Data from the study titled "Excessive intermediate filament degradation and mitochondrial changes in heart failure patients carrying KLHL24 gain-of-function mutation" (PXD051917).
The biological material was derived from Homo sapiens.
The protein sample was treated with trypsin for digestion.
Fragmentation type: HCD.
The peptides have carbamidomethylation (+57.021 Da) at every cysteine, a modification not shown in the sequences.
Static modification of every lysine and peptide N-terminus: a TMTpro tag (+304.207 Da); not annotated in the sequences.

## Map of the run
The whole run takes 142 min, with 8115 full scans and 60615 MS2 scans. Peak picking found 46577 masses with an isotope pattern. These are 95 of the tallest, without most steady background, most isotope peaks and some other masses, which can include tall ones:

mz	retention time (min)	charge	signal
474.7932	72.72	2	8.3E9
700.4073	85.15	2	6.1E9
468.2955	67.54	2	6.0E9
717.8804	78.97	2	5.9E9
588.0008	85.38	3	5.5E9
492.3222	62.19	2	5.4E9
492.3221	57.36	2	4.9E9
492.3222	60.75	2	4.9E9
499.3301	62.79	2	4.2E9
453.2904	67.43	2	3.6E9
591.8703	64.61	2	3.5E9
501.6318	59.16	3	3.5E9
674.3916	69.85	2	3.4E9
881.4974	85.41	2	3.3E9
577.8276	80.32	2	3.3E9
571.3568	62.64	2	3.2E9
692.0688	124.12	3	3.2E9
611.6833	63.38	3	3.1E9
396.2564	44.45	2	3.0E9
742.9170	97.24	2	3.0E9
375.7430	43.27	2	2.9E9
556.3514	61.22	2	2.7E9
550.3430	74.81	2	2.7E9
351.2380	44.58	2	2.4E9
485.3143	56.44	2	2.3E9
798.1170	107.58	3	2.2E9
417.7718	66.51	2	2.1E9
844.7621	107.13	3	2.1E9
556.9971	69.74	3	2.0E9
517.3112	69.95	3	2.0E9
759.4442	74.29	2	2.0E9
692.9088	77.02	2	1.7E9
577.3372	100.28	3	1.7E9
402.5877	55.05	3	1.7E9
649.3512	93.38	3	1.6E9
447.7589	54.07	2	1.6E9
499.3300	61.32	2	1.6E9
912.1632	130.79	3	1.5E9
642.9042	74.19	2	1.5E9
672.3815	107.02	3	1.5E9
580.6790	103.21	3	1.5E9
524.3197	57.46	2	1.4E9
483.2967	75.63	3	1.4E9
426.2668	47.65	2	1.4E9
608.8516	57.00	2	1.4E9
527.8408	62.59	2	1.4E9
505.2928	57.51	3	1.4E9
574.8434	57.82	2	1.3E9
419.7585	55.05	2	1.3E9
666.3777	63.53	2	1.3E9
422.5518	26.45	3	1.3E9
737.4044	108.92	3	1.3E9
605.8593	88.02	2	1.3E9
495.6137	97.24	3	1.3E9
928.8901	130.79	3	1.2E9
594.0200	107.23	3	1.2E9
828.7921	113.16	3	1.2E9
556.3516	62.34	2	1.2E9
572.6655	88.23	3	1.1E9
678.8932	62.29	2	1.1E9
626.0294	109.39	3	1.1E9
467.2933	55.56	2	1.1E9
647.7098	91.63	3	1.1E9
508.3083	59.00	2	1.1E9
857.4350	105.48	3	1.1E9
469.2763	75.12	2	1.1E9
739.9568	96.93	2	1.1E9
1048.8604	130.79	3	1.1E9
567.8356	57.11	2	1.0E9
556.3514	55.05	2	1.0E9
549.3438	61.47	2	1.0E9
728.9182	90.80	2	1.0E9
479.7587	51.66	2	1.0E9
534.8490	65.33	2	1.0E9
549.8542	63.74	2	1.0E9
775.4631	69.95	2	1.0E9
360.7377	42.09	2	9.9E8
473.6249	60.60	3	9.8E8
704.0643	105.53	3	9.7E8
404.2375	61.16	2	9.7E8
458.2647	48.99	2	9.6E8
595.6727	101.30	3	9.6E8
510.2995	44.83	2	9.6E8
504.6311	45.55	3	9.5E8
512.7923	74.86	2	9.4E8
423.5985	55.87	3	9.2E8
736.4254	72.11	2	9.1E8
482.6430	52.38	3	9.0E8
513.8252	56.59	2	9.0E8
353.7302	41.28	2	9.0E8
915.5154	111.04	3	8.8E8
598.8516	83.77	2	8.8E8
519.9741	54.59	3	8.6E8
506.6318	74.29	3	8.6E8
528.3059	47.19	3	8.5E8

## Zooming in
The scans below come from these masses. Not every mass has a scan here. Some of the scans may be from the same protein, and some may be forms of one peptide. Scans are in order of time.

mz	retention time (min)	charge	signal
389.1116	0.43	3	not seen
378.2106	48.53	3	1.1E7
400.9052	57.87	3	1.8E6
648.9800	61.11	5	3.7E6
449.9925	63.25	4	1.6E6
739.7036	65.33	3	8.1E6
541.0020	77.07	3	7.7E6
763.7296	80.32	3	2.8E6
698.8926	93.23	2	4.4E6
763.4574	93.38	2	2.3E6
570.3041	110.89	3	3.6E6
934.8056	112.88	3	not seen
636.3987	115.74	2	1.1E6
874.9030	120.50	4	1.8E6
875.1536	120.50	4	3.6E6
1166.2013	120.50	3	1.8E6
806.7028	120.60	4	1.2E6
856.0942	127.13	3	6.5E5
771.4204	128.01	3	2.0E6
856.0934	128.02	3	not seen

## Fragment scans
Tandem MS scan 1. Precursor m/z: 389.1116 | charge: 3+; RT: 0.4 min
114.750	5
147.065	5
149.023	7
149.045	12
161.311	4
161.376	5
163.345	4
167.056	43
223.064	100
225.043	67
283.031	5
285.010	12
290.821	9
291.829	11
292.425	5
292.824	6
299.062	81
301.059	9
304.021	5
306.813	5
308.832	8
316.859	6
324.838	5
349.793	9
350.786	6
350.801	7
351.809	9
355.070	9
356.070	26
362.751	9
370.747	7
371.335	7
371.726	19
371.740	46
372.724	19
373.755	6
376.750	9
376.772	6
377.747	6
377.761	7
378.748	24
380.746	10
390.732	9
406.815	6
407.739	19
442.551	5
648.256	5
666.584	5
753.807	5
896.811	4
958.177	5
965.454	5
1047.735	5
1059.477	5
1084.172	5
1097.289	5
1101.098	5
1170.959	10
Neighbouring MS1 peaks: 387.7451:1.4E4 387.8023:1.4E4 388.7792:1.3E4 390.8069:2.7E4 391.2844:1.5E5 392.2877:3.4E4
Putative peptide: unassigned

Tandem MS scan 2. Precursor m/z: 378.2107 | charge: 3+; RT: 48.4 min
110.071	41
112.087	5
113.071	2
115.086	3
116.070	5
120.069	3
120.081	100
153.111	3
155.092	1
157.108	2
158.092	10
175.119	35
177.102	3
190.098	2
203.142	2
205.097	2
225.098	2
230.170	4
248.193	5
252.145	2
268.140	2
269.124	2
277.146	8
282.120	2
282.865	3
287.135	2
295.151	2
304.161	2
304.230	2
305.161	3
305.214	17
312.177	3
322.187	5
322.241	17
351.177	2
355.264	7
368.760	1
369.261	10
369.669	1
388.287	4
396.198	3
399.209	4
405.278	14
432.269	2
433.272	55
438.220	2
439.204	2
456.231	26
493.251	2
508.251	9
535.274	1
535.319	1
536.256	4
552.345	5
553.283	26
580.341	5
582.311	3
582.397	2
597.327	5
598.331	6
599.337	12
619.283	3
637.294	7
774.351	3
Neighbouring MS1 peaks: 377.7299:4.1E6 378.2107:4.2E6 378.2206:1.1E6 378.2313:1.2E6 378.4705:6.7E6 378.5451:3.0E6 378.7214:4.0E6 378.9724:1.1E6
Putative peptide: QFPGSHR, probability 99%
From: ER membrane protein complex subunit 2 (EMC2, Q15006)
Peak annotations:
- 175.119: y1
- 312.177: y2
- 399.209: y3
- 456.231: y4
- 553.283: y5
- 277.146: y5^2+
- 433.272: b1
- 580.341: b2
- 157.108: y1-H2O
- 158.092: y1-NH3
- 295.151: y2-NH3
- 438.220: y4-H2O
- 439.204: y4-NH3
- 535.274: y5-H2O
- 536.256: y5-NH3
- 268.140: y5-H2O^2+
- 405.278: a1
- 552.345: a2
- 225.098: internal SH
- 282.120: internal GSH
- 110.071: imm. H
- 112.087: imm. R-NH3
- 120.081: imm. F
- 305.214: intact tag

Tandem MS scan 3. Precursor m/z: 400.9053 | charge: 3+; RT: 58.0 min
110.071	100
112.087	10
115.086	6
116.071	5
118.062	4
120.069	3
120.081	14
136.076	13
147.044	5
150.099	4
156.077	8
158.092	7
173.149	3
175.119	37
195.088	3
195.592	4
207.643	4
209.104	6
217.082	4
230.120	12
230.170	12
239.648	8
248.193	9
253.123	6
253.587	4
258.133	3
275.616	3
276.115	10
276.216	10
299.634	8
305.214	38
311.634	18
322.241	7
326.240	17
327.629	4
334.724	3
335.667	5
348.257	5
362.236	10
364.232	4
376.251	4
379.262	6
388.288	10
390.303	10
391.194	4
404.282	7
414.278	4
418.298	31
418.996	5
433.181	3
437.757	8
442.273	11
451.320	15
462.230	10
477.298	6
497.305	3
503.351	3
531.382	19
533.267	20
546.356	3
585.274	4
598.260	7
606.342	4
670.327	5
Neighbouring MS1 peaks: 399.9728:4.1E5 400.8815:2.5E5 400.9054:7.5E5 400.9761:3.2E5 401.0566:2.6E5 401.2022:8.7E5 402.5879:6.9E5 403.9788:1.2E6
Putative peptide: LIHAASER, probability 99%
From: Ubiquitin-associated domain-containing protein 1 (UBAC1, Q9BSL1)
Peak annotations:
- 175.119: y1
- 391.194: y3
- 462.230: y4
- 533.267: y5
- 670.327: y6
- 335.667: y6^2+
- 418.298: b1
- 531.382: b2
- 334.724: b3^2+
- 158.092: y1-NH3
- 258.133: y5-H2O^2+
- 390.303: a1
- 209.104: internal HA
- 217.082: internal SE
- 110.071: imm. H
- 112.087: imm. R-NH3
- 305.214: intact tag

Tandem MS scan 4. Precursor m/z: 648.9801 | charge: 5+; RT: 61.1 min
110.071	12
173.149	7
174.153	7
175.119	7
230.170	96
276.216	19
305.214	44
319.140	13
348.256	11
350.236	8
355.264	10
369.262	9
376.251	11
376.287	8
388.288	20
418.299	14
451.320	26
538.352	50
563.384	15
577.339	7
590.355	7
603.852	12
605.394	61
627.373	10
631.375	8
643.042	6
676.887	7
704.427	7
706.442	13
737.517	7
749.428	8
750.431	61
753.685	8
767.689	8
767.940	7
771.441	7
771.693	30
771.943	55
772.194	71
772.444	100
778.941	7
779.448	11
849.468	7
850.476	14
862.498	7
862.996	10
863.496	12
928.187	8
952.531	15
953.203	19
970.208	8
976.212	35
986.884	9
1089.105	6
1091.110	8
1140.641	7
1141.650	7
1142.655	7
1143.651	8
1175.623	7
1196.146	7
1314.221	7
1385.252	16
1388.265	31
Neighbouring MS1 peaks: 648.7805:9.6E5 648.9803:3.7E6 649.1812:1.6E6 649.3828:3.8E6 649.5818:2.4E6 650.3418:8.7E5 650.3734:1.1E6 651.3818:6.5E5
Putative peptide: AKSEENTKEEKPDSK, probability 90%
From: Putative protein FAM10A5 (ST13P5, Q8NFI4) (or a close relative)
Peak annotations:
- 451.320: y1
- 538.352: y2
- 750.431: y4
- 376.251: b1
- 577.339: b5^2+
- 348.256: a1
- 305.214: intact tag

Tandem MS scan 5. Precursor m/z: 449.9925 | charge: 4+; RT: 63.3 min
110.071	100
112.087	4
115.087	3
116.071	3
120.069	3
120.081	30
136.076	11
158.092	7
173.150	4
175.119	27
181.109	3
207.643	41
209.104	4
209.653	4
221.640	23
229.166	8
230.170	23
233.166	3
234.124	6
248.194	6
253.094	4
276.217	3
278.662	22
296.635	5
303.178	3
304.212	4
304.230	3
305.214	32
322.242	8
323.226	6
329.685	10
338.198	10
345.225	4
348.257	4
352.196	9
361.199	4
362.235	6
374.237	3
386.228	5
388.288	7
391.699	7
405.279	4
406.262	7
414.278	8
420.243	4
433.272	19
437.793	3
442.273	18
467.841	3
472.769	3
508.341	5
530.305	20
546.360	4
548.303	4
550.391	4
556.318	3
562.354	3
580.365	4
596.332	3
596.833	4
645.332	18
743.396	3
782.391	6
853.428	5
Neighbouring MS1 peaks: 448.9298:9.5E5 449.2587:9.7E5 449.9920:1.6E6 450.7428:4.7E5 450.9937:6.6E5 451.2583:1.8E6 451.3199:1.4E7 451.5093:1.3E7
Putative peptide: HNFLQAHN[Deamidated]GQGLR, probability 99%
From: Tyrosine-protein phosphatase non-receptor type 23 (PTPN23, Q9H3S7)
Peak annotations:
- 175.119: y1
- 345.225: y3
- 530.305: y5
- 645.332: y6
- 782.391: y7
- 391.699: y7^2+
- 853.428: y8
- 442.273: b1
- 221.640: b1^2+
- 556.318: b2
- 278.662: b2^2+
- 352.196: b3^2+
- 472.769: b5^2+
- 158.092: y1-NH3
- 414.278: a1
- 181.109: internal AH-CO
- 209.104: internal AH
- 253.094: internal HN[Deamidated]
- 110.071: imm. H
- 112.087: imm. R-NH3
- 120.081: imm. F
- 305.214: intact tag

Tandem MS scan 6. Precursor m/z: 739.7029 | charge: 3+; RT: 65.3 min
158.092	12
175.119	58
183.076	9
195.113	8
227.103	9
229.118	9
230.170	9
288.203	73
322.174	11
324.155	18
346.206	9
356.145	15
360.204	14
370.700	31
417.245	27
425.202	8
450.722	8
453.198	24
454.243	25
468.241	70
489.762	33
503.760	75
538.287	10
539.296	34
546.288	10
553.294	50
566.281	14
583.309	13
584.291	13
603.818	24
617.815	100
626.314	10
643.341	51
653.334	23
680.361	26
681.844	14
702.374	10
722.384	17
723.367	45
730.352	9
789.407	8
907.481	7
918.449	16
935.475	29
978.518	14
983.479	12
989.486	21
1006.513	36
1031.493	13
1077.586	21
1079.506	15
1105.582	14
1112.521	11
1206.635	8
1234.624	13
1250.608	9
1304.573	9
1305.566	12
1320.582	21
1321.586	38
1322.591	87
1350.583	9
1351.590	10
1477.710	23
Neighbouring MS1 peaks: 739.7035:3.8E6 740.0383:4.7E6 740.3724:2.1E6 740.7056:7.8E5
Putative peptide: REESEAVEAGDPPEELR, probability 99%
From: Tyrosine-protein phosphatase non-receptor type 23 (PTPN23, Q9H3S7)
Peak annotations:
- 175.119: y1
- 288.203: y2
- 417.245: y3
- 546.288: y4
- 643.341: y5
- 322.174: y5^2+
- 370.700: y6^2+
- 983.479: y9
- 1112.521: y10
- 360.204: b3^2+
- 935.475: b5
- 468.241: b5^2+
- 1006.513: b6
- 503.760: b6^2+
- 1105.582: b7
- 553.294: b7^2+
- 1234.624: b8
- 617.815: b8^2+
- 653.334: b9^2+
- 681.844: b10^2+
- 1477.710: b11
- 158.092: y1-NH3
- 626.314: y5-NH3
- 722.384: y6-H2O
- 723.367: y6-NH3
- 702.374: b3-NH3
- 789.407: b4-NH3
- 918.449: b5-NH3
- 989.486: b6-NH3
- 730.352: b11-H2O^2+
- 907.481: a5
- 978.518: a6
- 1077.586: a7
- 1206.635: a8
- 195.113: internal PP
- 227.103: internal PE
- 229.118: internal VE
- 324.155: internal PPE
- 356.145: internal PEE
- 453.198: internal PPEE
- 566.281: internal PPEEL

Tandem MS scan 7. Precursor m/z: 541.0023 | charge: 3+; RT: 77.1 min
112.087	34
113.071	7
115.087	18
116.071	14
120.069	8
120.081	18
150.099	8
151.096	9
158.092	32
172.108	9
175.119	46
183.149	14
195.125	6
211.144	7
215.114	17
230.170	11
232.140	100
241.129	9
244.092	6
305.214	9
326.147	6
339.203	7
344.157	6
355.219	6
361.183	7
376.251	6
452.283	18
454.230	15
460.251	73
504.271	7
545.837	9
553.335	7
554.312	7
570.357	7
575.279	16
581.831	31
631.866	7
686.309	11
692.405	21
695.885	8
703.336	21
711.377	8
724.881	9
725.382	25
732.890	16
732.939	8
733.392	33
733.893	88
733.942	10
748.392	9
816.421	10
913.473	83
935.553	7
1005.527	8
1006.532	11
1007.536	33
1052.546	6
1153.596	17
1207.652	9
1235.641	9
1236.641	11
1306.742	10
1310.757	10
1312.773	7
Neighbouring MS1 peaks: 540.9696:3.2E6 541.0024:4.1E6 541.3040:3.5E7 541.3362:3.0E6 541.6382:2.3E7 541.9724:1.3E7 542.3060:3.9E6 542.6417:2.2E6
Putative peptide: APDKEAILR, probability 55%; LVKPDDIGR, probability 15%
From: Ubiquitin-associated domain-containing protein 1 (UBAC1, Q9BSL1), if the peptide is right
Peak annotations (best match):
- 175.119: y1
- 376.251: b1
- 158.092: y1-NH3
- 112.087: imm. R-NH3
- 305.214: intact tag
Probably co-isolated: FTRPLQDVEGR (3+), giving y2 232.140, y3 361.183, y4 460.251, y5 575.279, y6 703.336, y7 816.421, y8 913.473

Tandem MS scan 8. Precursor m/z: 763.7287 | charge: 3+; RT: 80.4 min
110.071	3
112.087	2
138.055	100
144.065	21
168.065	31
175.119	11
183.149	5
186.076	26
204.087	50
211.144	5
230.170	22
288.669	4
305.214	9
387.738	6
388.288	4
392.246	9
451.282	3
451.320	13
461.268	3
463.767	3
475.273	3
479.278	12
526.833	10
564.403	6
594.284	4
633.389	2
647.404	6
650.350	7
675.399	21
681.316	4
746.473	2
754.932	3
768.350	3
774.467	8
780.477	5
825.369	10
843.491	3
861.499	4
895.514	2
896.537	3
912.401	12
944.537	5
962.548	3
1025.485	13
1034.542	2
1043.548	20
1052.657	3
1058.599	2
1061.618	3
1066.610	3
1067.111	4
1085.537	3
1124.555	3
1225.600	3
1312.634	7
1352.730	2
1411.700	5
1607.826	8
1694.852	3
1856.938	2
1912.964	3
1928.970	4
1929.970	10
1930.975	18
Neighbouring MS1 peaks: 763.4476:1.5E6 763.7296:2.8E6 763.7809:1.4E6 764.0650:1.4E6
Putative peptide: SSPVVSTVLSGSSGSSSTR with O-linked sugar of composition HexNAc1 (+203.079 Da); the site is not settled, probability 90%
From: Protein transport protein Sec24B (SEC24B, O95487)
Peak annotations:
- 175.119: y1
- 594.284: y6
- 681.316: y7
- 768.350: y8
- 825.369: y9
- 912.401: y10
- 1025.485: y11
- 1124.555: y12
- 1225.600: y13
- 1312.634: y14
- 1411.700: y15
- 1607.826: y17
- 1694.852: y18
- 392.246: b1
- 479.278: b2
- 675.399: b4
- 774.467: b5
- 861.499: b6
- 962.548: b7
- 1061.618: b8
- 461.268: b2-H2O
- 843.491: b6-H2O
- 944.537: b7-H2O
- 451.282: a2
- 647.404: a4
- 746.473: a5
- 138.055: HexNAc fragment
- 144.065: HexNAc fragment
- 168.065: HexNAc-2H2O
- 186.076: HexNAc-H2O
- 204.087: HexNAc
- 1043.548: Y0^2+
- 112.087: imm. R-NH3
- 305.214: intact tag

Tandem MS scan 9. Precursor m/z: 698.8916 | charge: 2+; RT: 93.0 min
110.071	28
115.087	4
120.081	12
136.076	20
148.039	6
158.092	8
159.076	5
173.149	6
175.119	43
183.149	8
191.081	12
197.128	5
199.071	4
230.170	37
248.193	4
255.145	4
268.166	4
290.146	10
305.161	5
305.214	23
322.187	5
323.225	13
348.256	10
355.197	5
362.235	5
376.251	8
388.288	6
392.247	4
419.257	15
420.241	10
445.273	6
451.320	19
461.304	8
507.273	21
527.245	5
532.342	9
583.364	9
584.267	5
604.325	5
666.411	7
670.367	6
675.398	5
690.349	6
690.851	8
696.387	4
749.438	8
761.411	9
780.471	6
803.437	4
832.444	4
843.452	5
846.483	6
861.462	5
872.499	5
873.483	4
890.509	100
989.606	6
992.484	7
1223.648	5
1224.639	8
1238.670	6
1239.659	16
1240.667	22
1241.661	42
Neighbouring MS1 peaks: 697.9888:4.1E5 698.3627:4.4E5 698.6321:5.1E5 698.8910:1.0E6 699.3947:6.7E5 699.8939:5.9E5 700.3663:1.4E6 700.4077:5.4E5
Putative peptide: SDPVASLTFR, probability 99%
From: Isoform 8 of Dysferlin (DYSF, O75923-8)
Peak annotations:
- 175.119: y1
- 322.187: y2
- 890.509: y8
- 392.247: b1
- 507.273: b2
- 604.325: b3
- 861.462: b6
- 158.092: y1-NH3
- 305.161: y2-NH3
- 872.499: y8-H2O
- 873.483: y8-NH3
- 843.452: b6-H2O
- 268.166: internal PVA
- 355.197: internal PVAS
- 120.081: imm. F
- 305.214: intact tag

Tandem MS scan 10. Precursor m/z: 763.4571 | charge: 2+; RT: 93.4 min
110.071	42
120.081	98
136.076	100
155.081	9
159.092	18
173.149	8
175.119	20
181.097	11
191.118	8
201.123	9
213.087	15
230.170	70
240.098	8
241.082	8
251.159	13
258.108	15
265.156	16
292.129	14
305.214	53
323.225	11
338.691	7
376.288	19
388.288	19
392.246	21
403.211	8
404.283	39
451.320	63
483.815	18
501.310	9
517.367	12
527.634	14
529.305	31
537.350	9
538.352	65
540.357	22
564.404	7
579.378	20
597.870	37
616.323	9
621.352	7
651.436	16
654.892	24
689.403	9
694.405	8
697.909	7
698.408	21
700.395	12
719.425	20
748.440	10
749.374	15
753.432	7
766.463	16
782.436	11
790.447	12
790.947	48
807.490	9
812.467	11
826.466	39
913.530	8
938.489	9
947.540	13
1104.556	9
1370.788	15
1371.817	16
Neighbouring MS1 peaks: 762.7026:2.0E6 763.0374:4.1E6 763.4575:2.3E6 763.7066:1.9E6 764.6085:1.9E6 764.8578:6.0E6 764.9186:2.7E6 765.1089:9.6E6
Putative peptide: VLSDLDQK, probability 99%
From: Tyrosine-protein phosphatase non-receptor type 23 (PTPN23, Q9H3S7)
Peak annotations:
- 451.320: y1
- 579.378: y2
- 694.405: y3
- 807.490: y4
- 404.283: b1
- 517.367: b2
- 719.425: b4
- 947.540: b6
- 376.288: a1
- 305.214: intact tag

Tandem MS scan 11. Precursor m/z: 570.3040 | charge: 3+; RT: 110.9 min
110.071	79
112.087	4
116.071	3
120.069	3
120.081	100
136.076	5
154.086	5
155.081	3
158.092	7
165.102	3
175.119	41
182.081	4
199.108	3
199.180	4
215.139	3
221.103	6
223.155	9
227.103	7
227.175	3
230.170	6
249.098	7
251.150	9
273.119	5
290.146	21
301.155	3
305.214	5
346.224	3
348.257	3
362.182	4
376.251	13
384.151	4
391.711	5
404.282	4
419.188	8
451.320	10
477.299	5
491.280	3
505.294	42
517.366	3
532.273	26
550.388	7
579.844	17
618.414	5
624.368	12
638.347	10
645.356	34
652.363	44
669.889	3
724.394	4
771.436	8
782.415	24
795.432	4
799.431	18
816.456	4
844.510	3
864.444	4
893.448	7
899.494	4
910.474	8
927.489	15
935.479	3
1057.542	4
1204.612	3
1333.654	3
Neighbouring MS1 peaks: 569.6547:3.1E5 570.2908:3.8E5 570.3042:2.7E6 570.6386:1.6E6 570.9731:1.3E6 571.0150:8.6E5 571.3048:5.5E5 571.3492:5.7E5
Putative peptide: AEFFQHLIEDR, probability 99%
From: Protein transport protein Sec24B (SEC24B, O95487)
Peak annotations:
- 175.119: y1
- 290.146: y2
- 419.188: y3
- 532.273: y4
- 645.356: y5
- 782.415: y6
- 391.711: y6^2+
- 910.474: y7
- 1057.542: y8
- 1204.612: y9
- 1333.654: y10
- 376.251: b1
- 505.294: b2
- 652.363: b3
- 799.431: b4
- 927.489: b5
- 158.092: y1-NH3
- 273.119: y2-NH3
- 893.448: y7-NH3
- 348.257: a1
- 477.299: a2
- 624.368: a3
- 771.436: a4
- 899.494: a5
- 199.180: internal LI-CO
- 223.155: internal HL-CO
- 227.175: internal LI
- 251.150: internal HL
- 110.071: imm. H
- 112.087: imm. R-NH3
- 120.081: imm. F
- 305.214: intact tag

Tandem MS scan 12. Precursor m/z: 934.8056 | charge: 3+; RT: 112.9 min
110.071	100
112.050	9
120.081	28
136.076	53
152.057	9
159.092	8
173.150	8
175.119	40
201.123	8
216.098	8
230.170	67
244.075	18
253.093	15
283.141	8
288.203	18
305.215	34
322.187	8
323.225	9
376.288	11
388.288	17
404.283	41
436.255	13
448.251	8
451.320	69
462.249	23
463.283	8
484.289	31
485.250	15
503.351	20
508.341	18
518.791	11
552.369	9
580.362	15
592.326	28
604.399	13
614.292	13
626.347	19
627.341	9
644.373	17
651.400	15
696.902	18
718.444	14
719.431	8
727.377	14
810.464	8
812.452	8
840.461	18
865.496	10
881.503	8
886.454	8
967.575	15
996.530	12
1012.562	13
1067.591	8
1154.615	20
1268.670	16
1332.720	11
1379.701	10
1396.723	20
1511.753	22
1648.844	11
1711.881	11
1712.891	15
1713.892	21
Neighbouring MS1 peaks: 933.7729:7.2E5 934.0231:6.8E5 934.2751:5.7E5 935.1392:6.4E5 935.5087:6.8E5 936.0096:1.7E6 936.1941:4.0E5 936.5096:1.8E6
Putative peptide: VVTNYN[Deamidated]SAHDQNSNLLIEYFR, probability 98%
From: Protein-glutamine gamma-glutamyltransferase 2 (TGM2, P21980)
Peak annotations:
- 175.119: y1
- 322.187: y2
- 485.250: y3
- 614.292: y4
- 727.377: y5
- 840.461: y6
- 1067.591: y8
- 1268.670: y10
- 1396.723: y11
- 1511.753: y12
- 404.283: b1
- 503.351: b2
- 604.399: b3
- 718.444: b4
- 881.503: b5
- 996.530: b6
- 1379.701: y11-NH3
- 376.288: a1
- 201.123: internal VT
- 216.098: internal TN
- 253.093: internal HD
- 110.071: imm. H
- 120.081: imm. F
- 136.076: imm. Y
- 305.215: intact tag

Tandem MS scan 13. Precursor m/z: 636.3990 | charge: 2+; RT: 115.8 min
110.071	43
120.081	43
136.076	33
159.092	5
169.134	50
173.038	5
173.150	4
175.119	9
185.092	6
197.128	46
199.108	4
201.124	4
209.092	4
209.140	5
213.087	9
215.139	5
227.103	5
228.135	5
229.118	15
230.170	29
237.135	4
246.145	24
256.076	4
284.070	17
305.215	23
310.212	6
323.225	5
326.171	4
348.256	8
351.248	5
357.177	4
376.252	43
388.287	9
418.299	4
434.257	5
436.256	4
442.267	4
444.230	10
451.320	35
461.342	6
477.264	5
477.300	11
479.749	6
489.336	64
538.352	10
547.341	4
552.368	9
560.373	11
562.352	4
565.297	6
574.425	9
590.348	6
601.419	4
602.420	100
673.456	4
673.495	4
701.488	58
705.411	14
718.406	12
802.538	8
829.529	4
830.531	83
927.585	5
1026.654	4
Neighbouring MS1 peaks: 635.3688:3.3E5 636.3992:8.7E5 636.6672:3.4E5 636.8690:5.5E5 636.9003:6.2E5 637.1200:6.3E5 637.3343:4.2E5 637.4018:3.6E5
Putative peptide: ALLVEPVIN, probability 99%
From: Protein-glutamine gamma-glutamyltransferase 2 (TGM2, P21980)
Peak annotations:
- 246.145: y2
- 442.267: y4
- 376.252: b1
- 489.336: b2
- 602.420: b3
- 701.488: b4
- 830.531: b5
- 927.585: b6
- 1026.654: b7
- 228.135: y2-H2O
- 229.118: y2-NH3
- 348.256: a1
- 461.342: a2
- 574.425: a3
- 673.495: a4
- 802.538: a5
- 169.134: internal PV-CO
- 197.128: internal PV
- 199.108: internal EP-CO
- 209.092: internal EP-H2O
- 227.103: internal EP
- 310.212: internal PVI
- 326.171: internal VEP
- 305.215: intact tag

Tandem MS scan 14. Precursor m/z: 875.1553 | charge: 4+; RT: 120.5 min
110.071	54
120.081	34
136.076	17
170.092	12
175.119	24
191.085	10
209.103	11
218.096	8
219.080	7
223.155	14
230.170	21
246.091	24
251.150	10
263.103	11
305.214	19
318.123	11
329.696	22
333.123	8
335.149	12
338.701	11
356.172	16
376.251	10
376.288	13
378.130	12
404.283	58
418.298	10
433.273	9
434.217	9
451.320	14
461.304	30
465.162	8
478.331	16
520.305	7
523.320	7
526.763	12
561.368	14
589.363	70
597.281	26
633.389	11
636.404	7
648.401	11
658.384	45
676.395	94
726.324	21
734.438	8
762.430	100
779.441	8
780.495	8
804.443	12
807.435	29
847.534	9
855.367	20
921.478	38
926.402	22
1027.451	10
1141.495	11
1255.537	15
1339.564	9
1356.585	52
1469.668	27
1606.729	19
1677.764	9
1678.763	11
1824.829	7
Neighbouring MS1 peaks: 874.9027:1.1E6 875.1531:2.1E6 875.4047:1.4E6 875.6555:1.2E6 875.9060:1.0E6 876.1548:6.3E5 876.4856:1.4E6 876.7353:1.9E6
Putative peptide: VGQSMNMGSDFDVFAHITNNTAEEYVCR at M+1, probability 99%
From: Protein-glutamine gamma-glutamyltransferase 2 (TGM2, P21980)
Peak annotations:
- 175.119: y1
- 335.149: y2
- 434.217: y3
- 597.281: y4
- 726.324: y5
- 855.367: y6
- 926.402: y7
- 1027.451: y8
- 1141.495: y9
- 1255.537: y10
- 1356.585: y11
- 1469.668: y12
- 1606.729: y13
- 1677.764: y14
- 1824.829: y15
- 404.283: b1
- 461.304: b2
- 589.363: b3
- 676.395: b4
- 807.435: b5
- 921.478: b6
- 318.123: y2-NH3
- 1339.564: y11-NH3
- 658.384: b4-H2O
- 376.288: a1
- 561.368: a3
- 648.401: a4
- 779.441: a5
- 191.085: internal SM-CO
- 209.103: internal AH
- 218.096: internal MN-CO
- 219.080: internal SM
- 223.155: internal HI-CO
- 246.091: internal MN
- 251.150: internal HI
- 263.103: internal DF
- 333.123: internal SMN
- 356.172: internal FAH
- 378.130: internal DFD
- 465.162: internal SDFD
- 110.071: imm. H
- 120.081: imm. F
- 136.076: imm. Y
- 305.214: intact tag
- 1678.763: y14 isotope

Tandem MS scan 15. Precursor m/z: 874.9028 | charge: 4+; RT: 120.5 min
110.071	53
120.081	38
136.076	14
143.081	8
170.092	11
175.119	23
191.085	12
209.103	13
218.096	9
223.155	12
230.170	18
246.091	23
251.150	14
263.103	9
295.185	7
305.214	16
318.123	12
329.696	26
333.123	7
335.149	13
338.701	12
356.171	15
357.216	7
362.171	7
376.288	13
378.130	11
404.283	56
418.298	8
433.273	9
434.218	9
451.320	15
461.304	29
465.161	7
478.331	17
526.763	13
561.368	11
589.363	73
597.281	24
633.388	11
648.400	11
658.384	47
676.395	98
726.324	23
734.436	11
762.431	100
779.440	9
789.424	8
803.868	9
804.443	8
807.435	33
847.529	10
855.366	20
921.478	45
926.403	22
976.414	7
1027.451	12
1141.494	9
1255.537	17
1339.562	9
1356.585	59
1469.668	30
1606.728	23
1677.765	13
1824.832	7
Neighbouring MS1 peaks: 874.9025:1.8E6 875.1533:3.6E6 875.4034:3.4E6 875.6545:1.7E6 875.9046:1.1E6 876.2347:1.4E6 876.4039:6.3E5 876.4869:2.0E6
Putative peptide: VGQSMNMGSDFDVFAHITNNTAEEYVCR, probability 99%
From: Protein-glutamine gamma-glutamyltransferase 2 (TGM2, P21980)
Peak annotations:
- 175.119: y1
- 335.149: y2
- 434.218: y3
- 597.281: y4
- 726.324: y5
- 855.366: y6
- 926.403: y7
- 1027.451: y8
- 1141.494: y9
- 1255.537: y10
- 1356.585: y11
- 1469.668: y12
- 1606.728: y13
- 803.868: y13^2+
- 1677.765: y14
- 1824.832: y15
- 404.283: b1
- 461.304: b2
- 589.363: b3
- 676.395: b4
- 807.435: b5
- 921.478: b6
- 318.123: y2-NH3
- 1339.562: y11-NH3
- 658.384: b4-H2O
- 789.424: b5-H2O
- 376.288: a1
- 561.368: a3
- 648.400: a4
- 779.440: a5
- 209.103: internal AH
- 218.096: internal MN-CO
- 223.155: internal HI-CO
- 246.091: internal MN
- 251.150: internal HI
- 263.103: internal DF
- 333.123: internal SMN
- 356.171: internal FAH
- 362.171: internal FDV
- 378.130: internal DFD
- 465.161: internal SDFD
- 110.071: imm. H
- 120.081: imm. F
- 136.076: imm. Y
- 305.214: intact tag

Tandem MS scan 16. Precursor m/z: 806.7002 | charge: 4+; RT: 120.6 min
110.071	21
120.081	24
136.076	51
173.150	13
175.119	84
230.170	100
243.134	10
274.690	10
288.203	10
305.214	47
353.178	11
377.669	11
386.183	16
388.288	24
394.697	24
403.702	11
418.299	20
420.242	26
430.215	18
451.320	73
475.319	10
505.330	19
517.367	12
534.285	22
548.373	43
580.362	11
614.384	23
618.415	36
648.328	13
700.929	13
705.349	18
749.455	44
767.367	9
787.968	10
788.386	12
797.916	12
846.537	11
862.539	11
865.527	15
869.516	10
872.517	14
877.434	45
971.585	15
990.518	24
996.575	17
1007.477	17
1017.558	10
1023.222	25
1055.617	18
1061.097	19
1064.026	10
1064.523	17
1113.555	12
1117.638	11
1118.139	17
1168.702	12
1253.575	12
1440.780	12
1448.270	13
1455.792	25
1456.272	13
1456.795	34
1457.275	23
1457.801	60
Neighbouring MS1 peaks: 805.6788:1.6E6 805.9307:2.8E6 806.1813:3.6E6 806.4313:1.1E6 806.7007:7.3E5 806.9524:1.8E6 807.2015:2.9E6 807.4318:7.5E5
Putative peptide: DNNGTALLEFDKELSVFKDR, probability 99%
From: Inositol polyphosphate-5-phosphatase A (INPP5A, Q14642)
Peak annotations:
- 175.119: y1
- 869.516: y4
- 1055.617: y6
- 1168.702: y7
- 865.527: y9^2+
- 996.575: y11^2+
- 1061.097: y12^2+
- 1117.638: y13^2+
- 420.242: b1
- 534.285: b2
- 648.328: b3
- 705.349: b4
- 877.434: b6
- 990.518: b7
- 788.386: b5-H2O
- 120.081: imm. F
- 305.214: intact tag
- 1118.139: y13^2+ isotope

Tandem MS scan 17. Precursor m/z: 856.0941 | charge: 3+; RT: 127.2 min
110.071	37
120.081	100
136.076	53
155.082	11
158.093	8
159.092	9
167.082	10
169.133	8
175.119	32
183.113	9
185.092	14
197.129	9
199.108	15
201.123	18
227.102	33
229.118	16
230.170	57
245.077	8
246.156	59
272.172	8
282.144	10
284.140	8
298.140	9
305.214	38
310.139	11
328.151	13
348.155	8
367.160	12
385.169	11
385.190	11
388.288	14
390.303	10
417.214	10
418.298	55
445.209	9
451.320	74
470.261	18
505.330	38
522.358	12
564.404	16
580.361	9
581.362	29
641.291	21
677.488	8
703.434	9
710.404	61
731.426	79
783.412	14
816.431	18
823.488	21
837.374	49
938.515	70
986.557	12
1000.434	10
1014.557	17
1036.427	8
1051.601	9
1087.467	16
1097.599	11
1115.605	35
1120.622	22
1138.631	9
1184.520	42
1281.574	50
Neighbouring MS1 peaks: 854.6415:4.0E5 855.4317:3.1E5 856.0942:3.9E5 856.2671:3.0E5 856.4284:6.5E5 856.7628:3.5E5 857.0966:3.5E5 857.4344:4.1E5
Putative peptide: LYELDISFPPSYPYSEDAR, probability 99%
From: Inositol polyphosphate-5-phosphatase A (INPP5A, Q14642)
Peak annotations:
- 175.119: y1
- 246.156: y2
- 837.374: y7
- 1000.434: y8
- 1087.467: y9
- 1184.520: y10
- 1281.574: y11
- 641.291: y11^2+
- 418.298: b1
- 581.362: b2
- 710.404: b3
- 823.488: b4
- 938.515: b5
- 1051.601: b6
- 1138.631: b7
- 158.093: y1-NH3
- 1120.622: b7-H2O
- 390.303: a1
- 167.082: internal PS-H2O
- 183.113: internal IS-H2O
- 185.092: internal PS
- 201.123: internal IS
- 229.118: internal LD
- 245.077: internal ED
- 282.144: internal PPS
- 348.155: internal PSY
- 445.209: internal PPSY
- 120.081: imm. F
- 136.076: imm. Y
- 305.214: intact tag

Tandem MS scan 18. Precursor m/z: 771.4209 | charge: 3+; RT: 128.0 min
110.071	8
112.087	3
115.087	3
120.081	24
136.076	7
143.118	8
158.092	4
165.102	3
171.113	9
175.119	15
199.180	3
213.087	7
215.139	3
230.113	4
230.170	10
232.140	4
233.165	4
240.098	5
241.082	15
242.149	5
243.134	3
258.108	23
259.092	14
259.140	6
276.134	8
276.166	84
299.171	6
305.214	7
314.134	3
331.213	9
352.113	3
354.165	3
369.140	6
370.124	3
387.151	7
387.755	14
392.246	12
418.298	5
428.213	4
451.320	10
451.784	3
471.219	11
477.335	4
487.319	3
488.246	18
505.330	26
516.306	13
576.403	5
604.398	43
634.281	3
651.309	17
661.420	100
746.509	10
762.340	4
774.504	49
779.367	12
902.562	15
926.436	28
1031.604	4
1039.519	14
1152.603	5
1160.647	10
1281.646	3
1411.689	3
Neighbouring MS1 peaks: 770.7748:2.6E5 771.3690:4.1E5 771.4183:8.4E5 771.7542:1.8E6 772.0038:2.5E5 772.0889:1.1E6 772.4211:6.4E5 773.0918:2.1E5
Putative peptide: SLVGLQEELLFQYPDTR, probability 99%
From: Protein AATF (AATF, Q9NY61)
Peak annotations:
- 175.119: y1
- 276.166: y2
- 488.246: y4
- 651.309: y5
- 779.367: y6
- 926.436: y7
- 1039.519: y8
- 1152.603: y9
- 1281.646: y10
- 392.246: b1
- 505.330: b2
- 604.398: b3
- 661.420: b4
- 774.504: b5
- 902.562: b6
- 1031.604: b7
- 1160.647: b8
- 158.092: y1-NH3
- 259.140: y2-NH3
- 471.219: y4-NH3
- 634.281: y5-NH3
- 762.340: y6-NH3
- 487.319: b2-H2O
- 477.335: a2
- 576.403: a3
- 746.509: a5
- 143.118: internal GL-CO
- 171.113: internal GL
- 213.087: internal PD
- 215.139: internal EL-CO
- 230.113: internal QE-CO
- 240.098: internal QE-H2O
- 241.082: internal EE-H2O
- 242.149: internal LQ
- 243.134: internal EL
- 258.108: internal QE
- 259.092: internal EE
- 276.134: internal FQ
- 299.171: internal GLQ
- 314.134: internal PDT
- 369.140: internal QEE-H2O
- 387.151: internal QEE
- 428.213: internal GLQE
- 112.087: imm. R-NH3
- 120.081: imm. F
- 136.076: imm. Y
- 305.214: intact tag

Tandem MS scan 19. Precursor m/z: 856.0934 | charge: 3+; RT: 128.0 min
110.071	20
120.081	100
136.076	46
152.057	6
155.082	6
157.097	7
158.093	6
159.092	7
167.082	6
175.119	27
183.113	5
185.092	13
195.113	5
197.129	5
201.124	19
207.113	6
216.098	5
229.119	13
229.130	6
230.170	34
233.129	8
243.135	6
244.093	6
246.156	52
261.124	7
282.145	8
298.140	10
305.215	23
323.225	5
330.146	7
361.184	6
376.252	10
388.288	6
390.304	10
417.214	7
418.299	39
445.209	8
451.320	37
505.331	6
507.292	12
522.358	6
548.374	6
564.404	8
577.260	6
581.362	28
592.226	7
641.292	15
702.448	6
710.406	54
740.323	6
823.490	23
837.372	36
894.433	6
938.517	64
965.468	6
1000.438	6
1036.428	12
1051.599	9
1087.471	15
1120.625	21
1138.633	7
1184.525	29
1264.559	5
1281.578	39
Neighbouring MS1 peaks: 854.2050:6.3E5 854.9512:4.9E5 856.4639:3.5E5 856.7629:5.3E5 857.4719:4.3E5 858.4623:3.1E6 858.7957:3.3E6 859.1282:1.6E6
The same precursor as scan 17. Shared peaks include scan 17's y1, y2, y7, y8, y9, y10, y11 and y11^2+.
Putative peptide: LYELDISFPPSYPYSEDAR, probability 99%
From: Inositol polyphosphate-5-phosphatase A (INPP5A, Q14642)
Peak annotations:
- 175.119: y1
- 246.156: y2
- 361.184: y3
- 577.260: y5
- 740.323: y6
- 837.372: y7
- 1000.438: y8
- 1087.471: y9
- 1184.525: y10
- 1281.578: y11
- 641.292: y11^2+
- 418.299: b1
- 581.362: b2
- 710.406: b3
- 823.490: b4
- 938.517: b5
- 1051.599: b6
- 1138.633: b7
- 158.093: y1-NH3
- 229.130: y2-NH3
- 1264.559: y11-NH3
- 1120.625: b7-H2O
- 390.304: a1
- 157.097: internal PS-CO
- 167.082: internal PS-H2O
- 183.113: internal IS-H2O
- 185.092: internal PS
- 195.113: internal PP
- 201.124: internal IS
- 229.119: internal LD
- 233.129: internal YP-CO
- 243.135: internal EL
- 261.124: internal YP
- 282.145: internal PPS
- 445.209: internal PPSY
- 592.226: internal PYSED
- 120.081: imm. F
- 136.076: imm. Y
- 305.215: intact tag

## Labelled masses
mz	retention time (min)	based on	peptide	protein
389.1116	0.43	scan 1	unassigned	-
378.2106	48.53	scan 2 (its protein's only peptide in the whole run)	QFPGSHR	EMC2 (rests on one peptide)
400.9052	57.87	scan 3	LIHAASER	UBAC1
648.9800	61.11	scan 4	AKSEENTKEEKPDSK	ST13P5 (or a close relative)
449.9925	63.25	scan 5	HNFLQAHN[Deamidated]GQGLR	PTPN23
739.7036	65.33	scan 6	REESEAVEAGDPPEELR	PTPN23
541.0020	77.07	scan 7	APDKEAILR (uncertain)	UBAC1, if the peptide is right
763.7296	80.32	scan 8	SSPVVSTVLSGSSGSSSTR + O-linked sugar of composition HexNAc1 (+203.079 Da) (site open)	SEC24B
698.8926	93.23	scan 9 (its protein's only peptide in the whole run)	SDPVASLTFR	DYSF (rests on one peptide)
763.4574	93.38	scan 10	VLSDLDQK	PTPN23
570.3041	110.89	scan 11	AEFFQHLIEDR	SEC24B
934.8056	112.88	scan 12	VVTNYN[Deamidated]SAHDQNSNLLIEYFR	TGM2
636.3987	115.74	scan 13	ALLVEPVIN	TGM2
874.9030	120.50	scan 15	VGQSMNMGSDFDVFAHITNNTAEEYVCR	TGM2
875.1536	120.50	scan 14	VGQSMNMGSDFDVFAHITNNTAEEYVCR at M+1	TGM2
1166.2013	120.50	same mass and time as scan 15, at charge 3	VGQSMNMGSDFDVFAHITNNTAEEYVCR	TGM2
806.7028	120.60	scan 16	DNNGTALLEFDKELSVFKDR	INPP5A
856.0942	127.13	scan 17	LYELDISFPPSYPYSEDAR	INPP5A
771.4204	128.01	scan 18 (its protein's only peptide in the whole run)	SLVGLQEELLFQYPDTR	AATF (rests on one peptide)
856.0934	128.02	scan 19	LYELDISFPPSYPYSEDAR	INPP5A

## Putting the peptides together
- Scans 5, 6 and 10: 3 peptides of Tyrosine-protein phosphatase non-receptor type 23 (PTPN23, Q9H3S7). These scans cover residues 643-650, 730-746 and 1603-1615 of its 1636 residues.
- Scans 8 and 11: 2 peptides of Protein transport protein Sec24B (SEC24B, O95487). These scans cover residues 310-328 and 1238-1248 of its 1268 residues.
- Scans 12, 13, 14 and 15: 3 peptides of Protein-glutamine gamma-glutamyltransferase 2 (TGM2, P21980). These scans cover residues 297-317, 479-506 and 565-573 of its 687 residues.
- Scans 16, 17 and 19: 2 peptides of Inositol polyphosphate-5-phosphatase A (INPP5A, Q14642). These scans cover residues 296-334 of its 412 residues.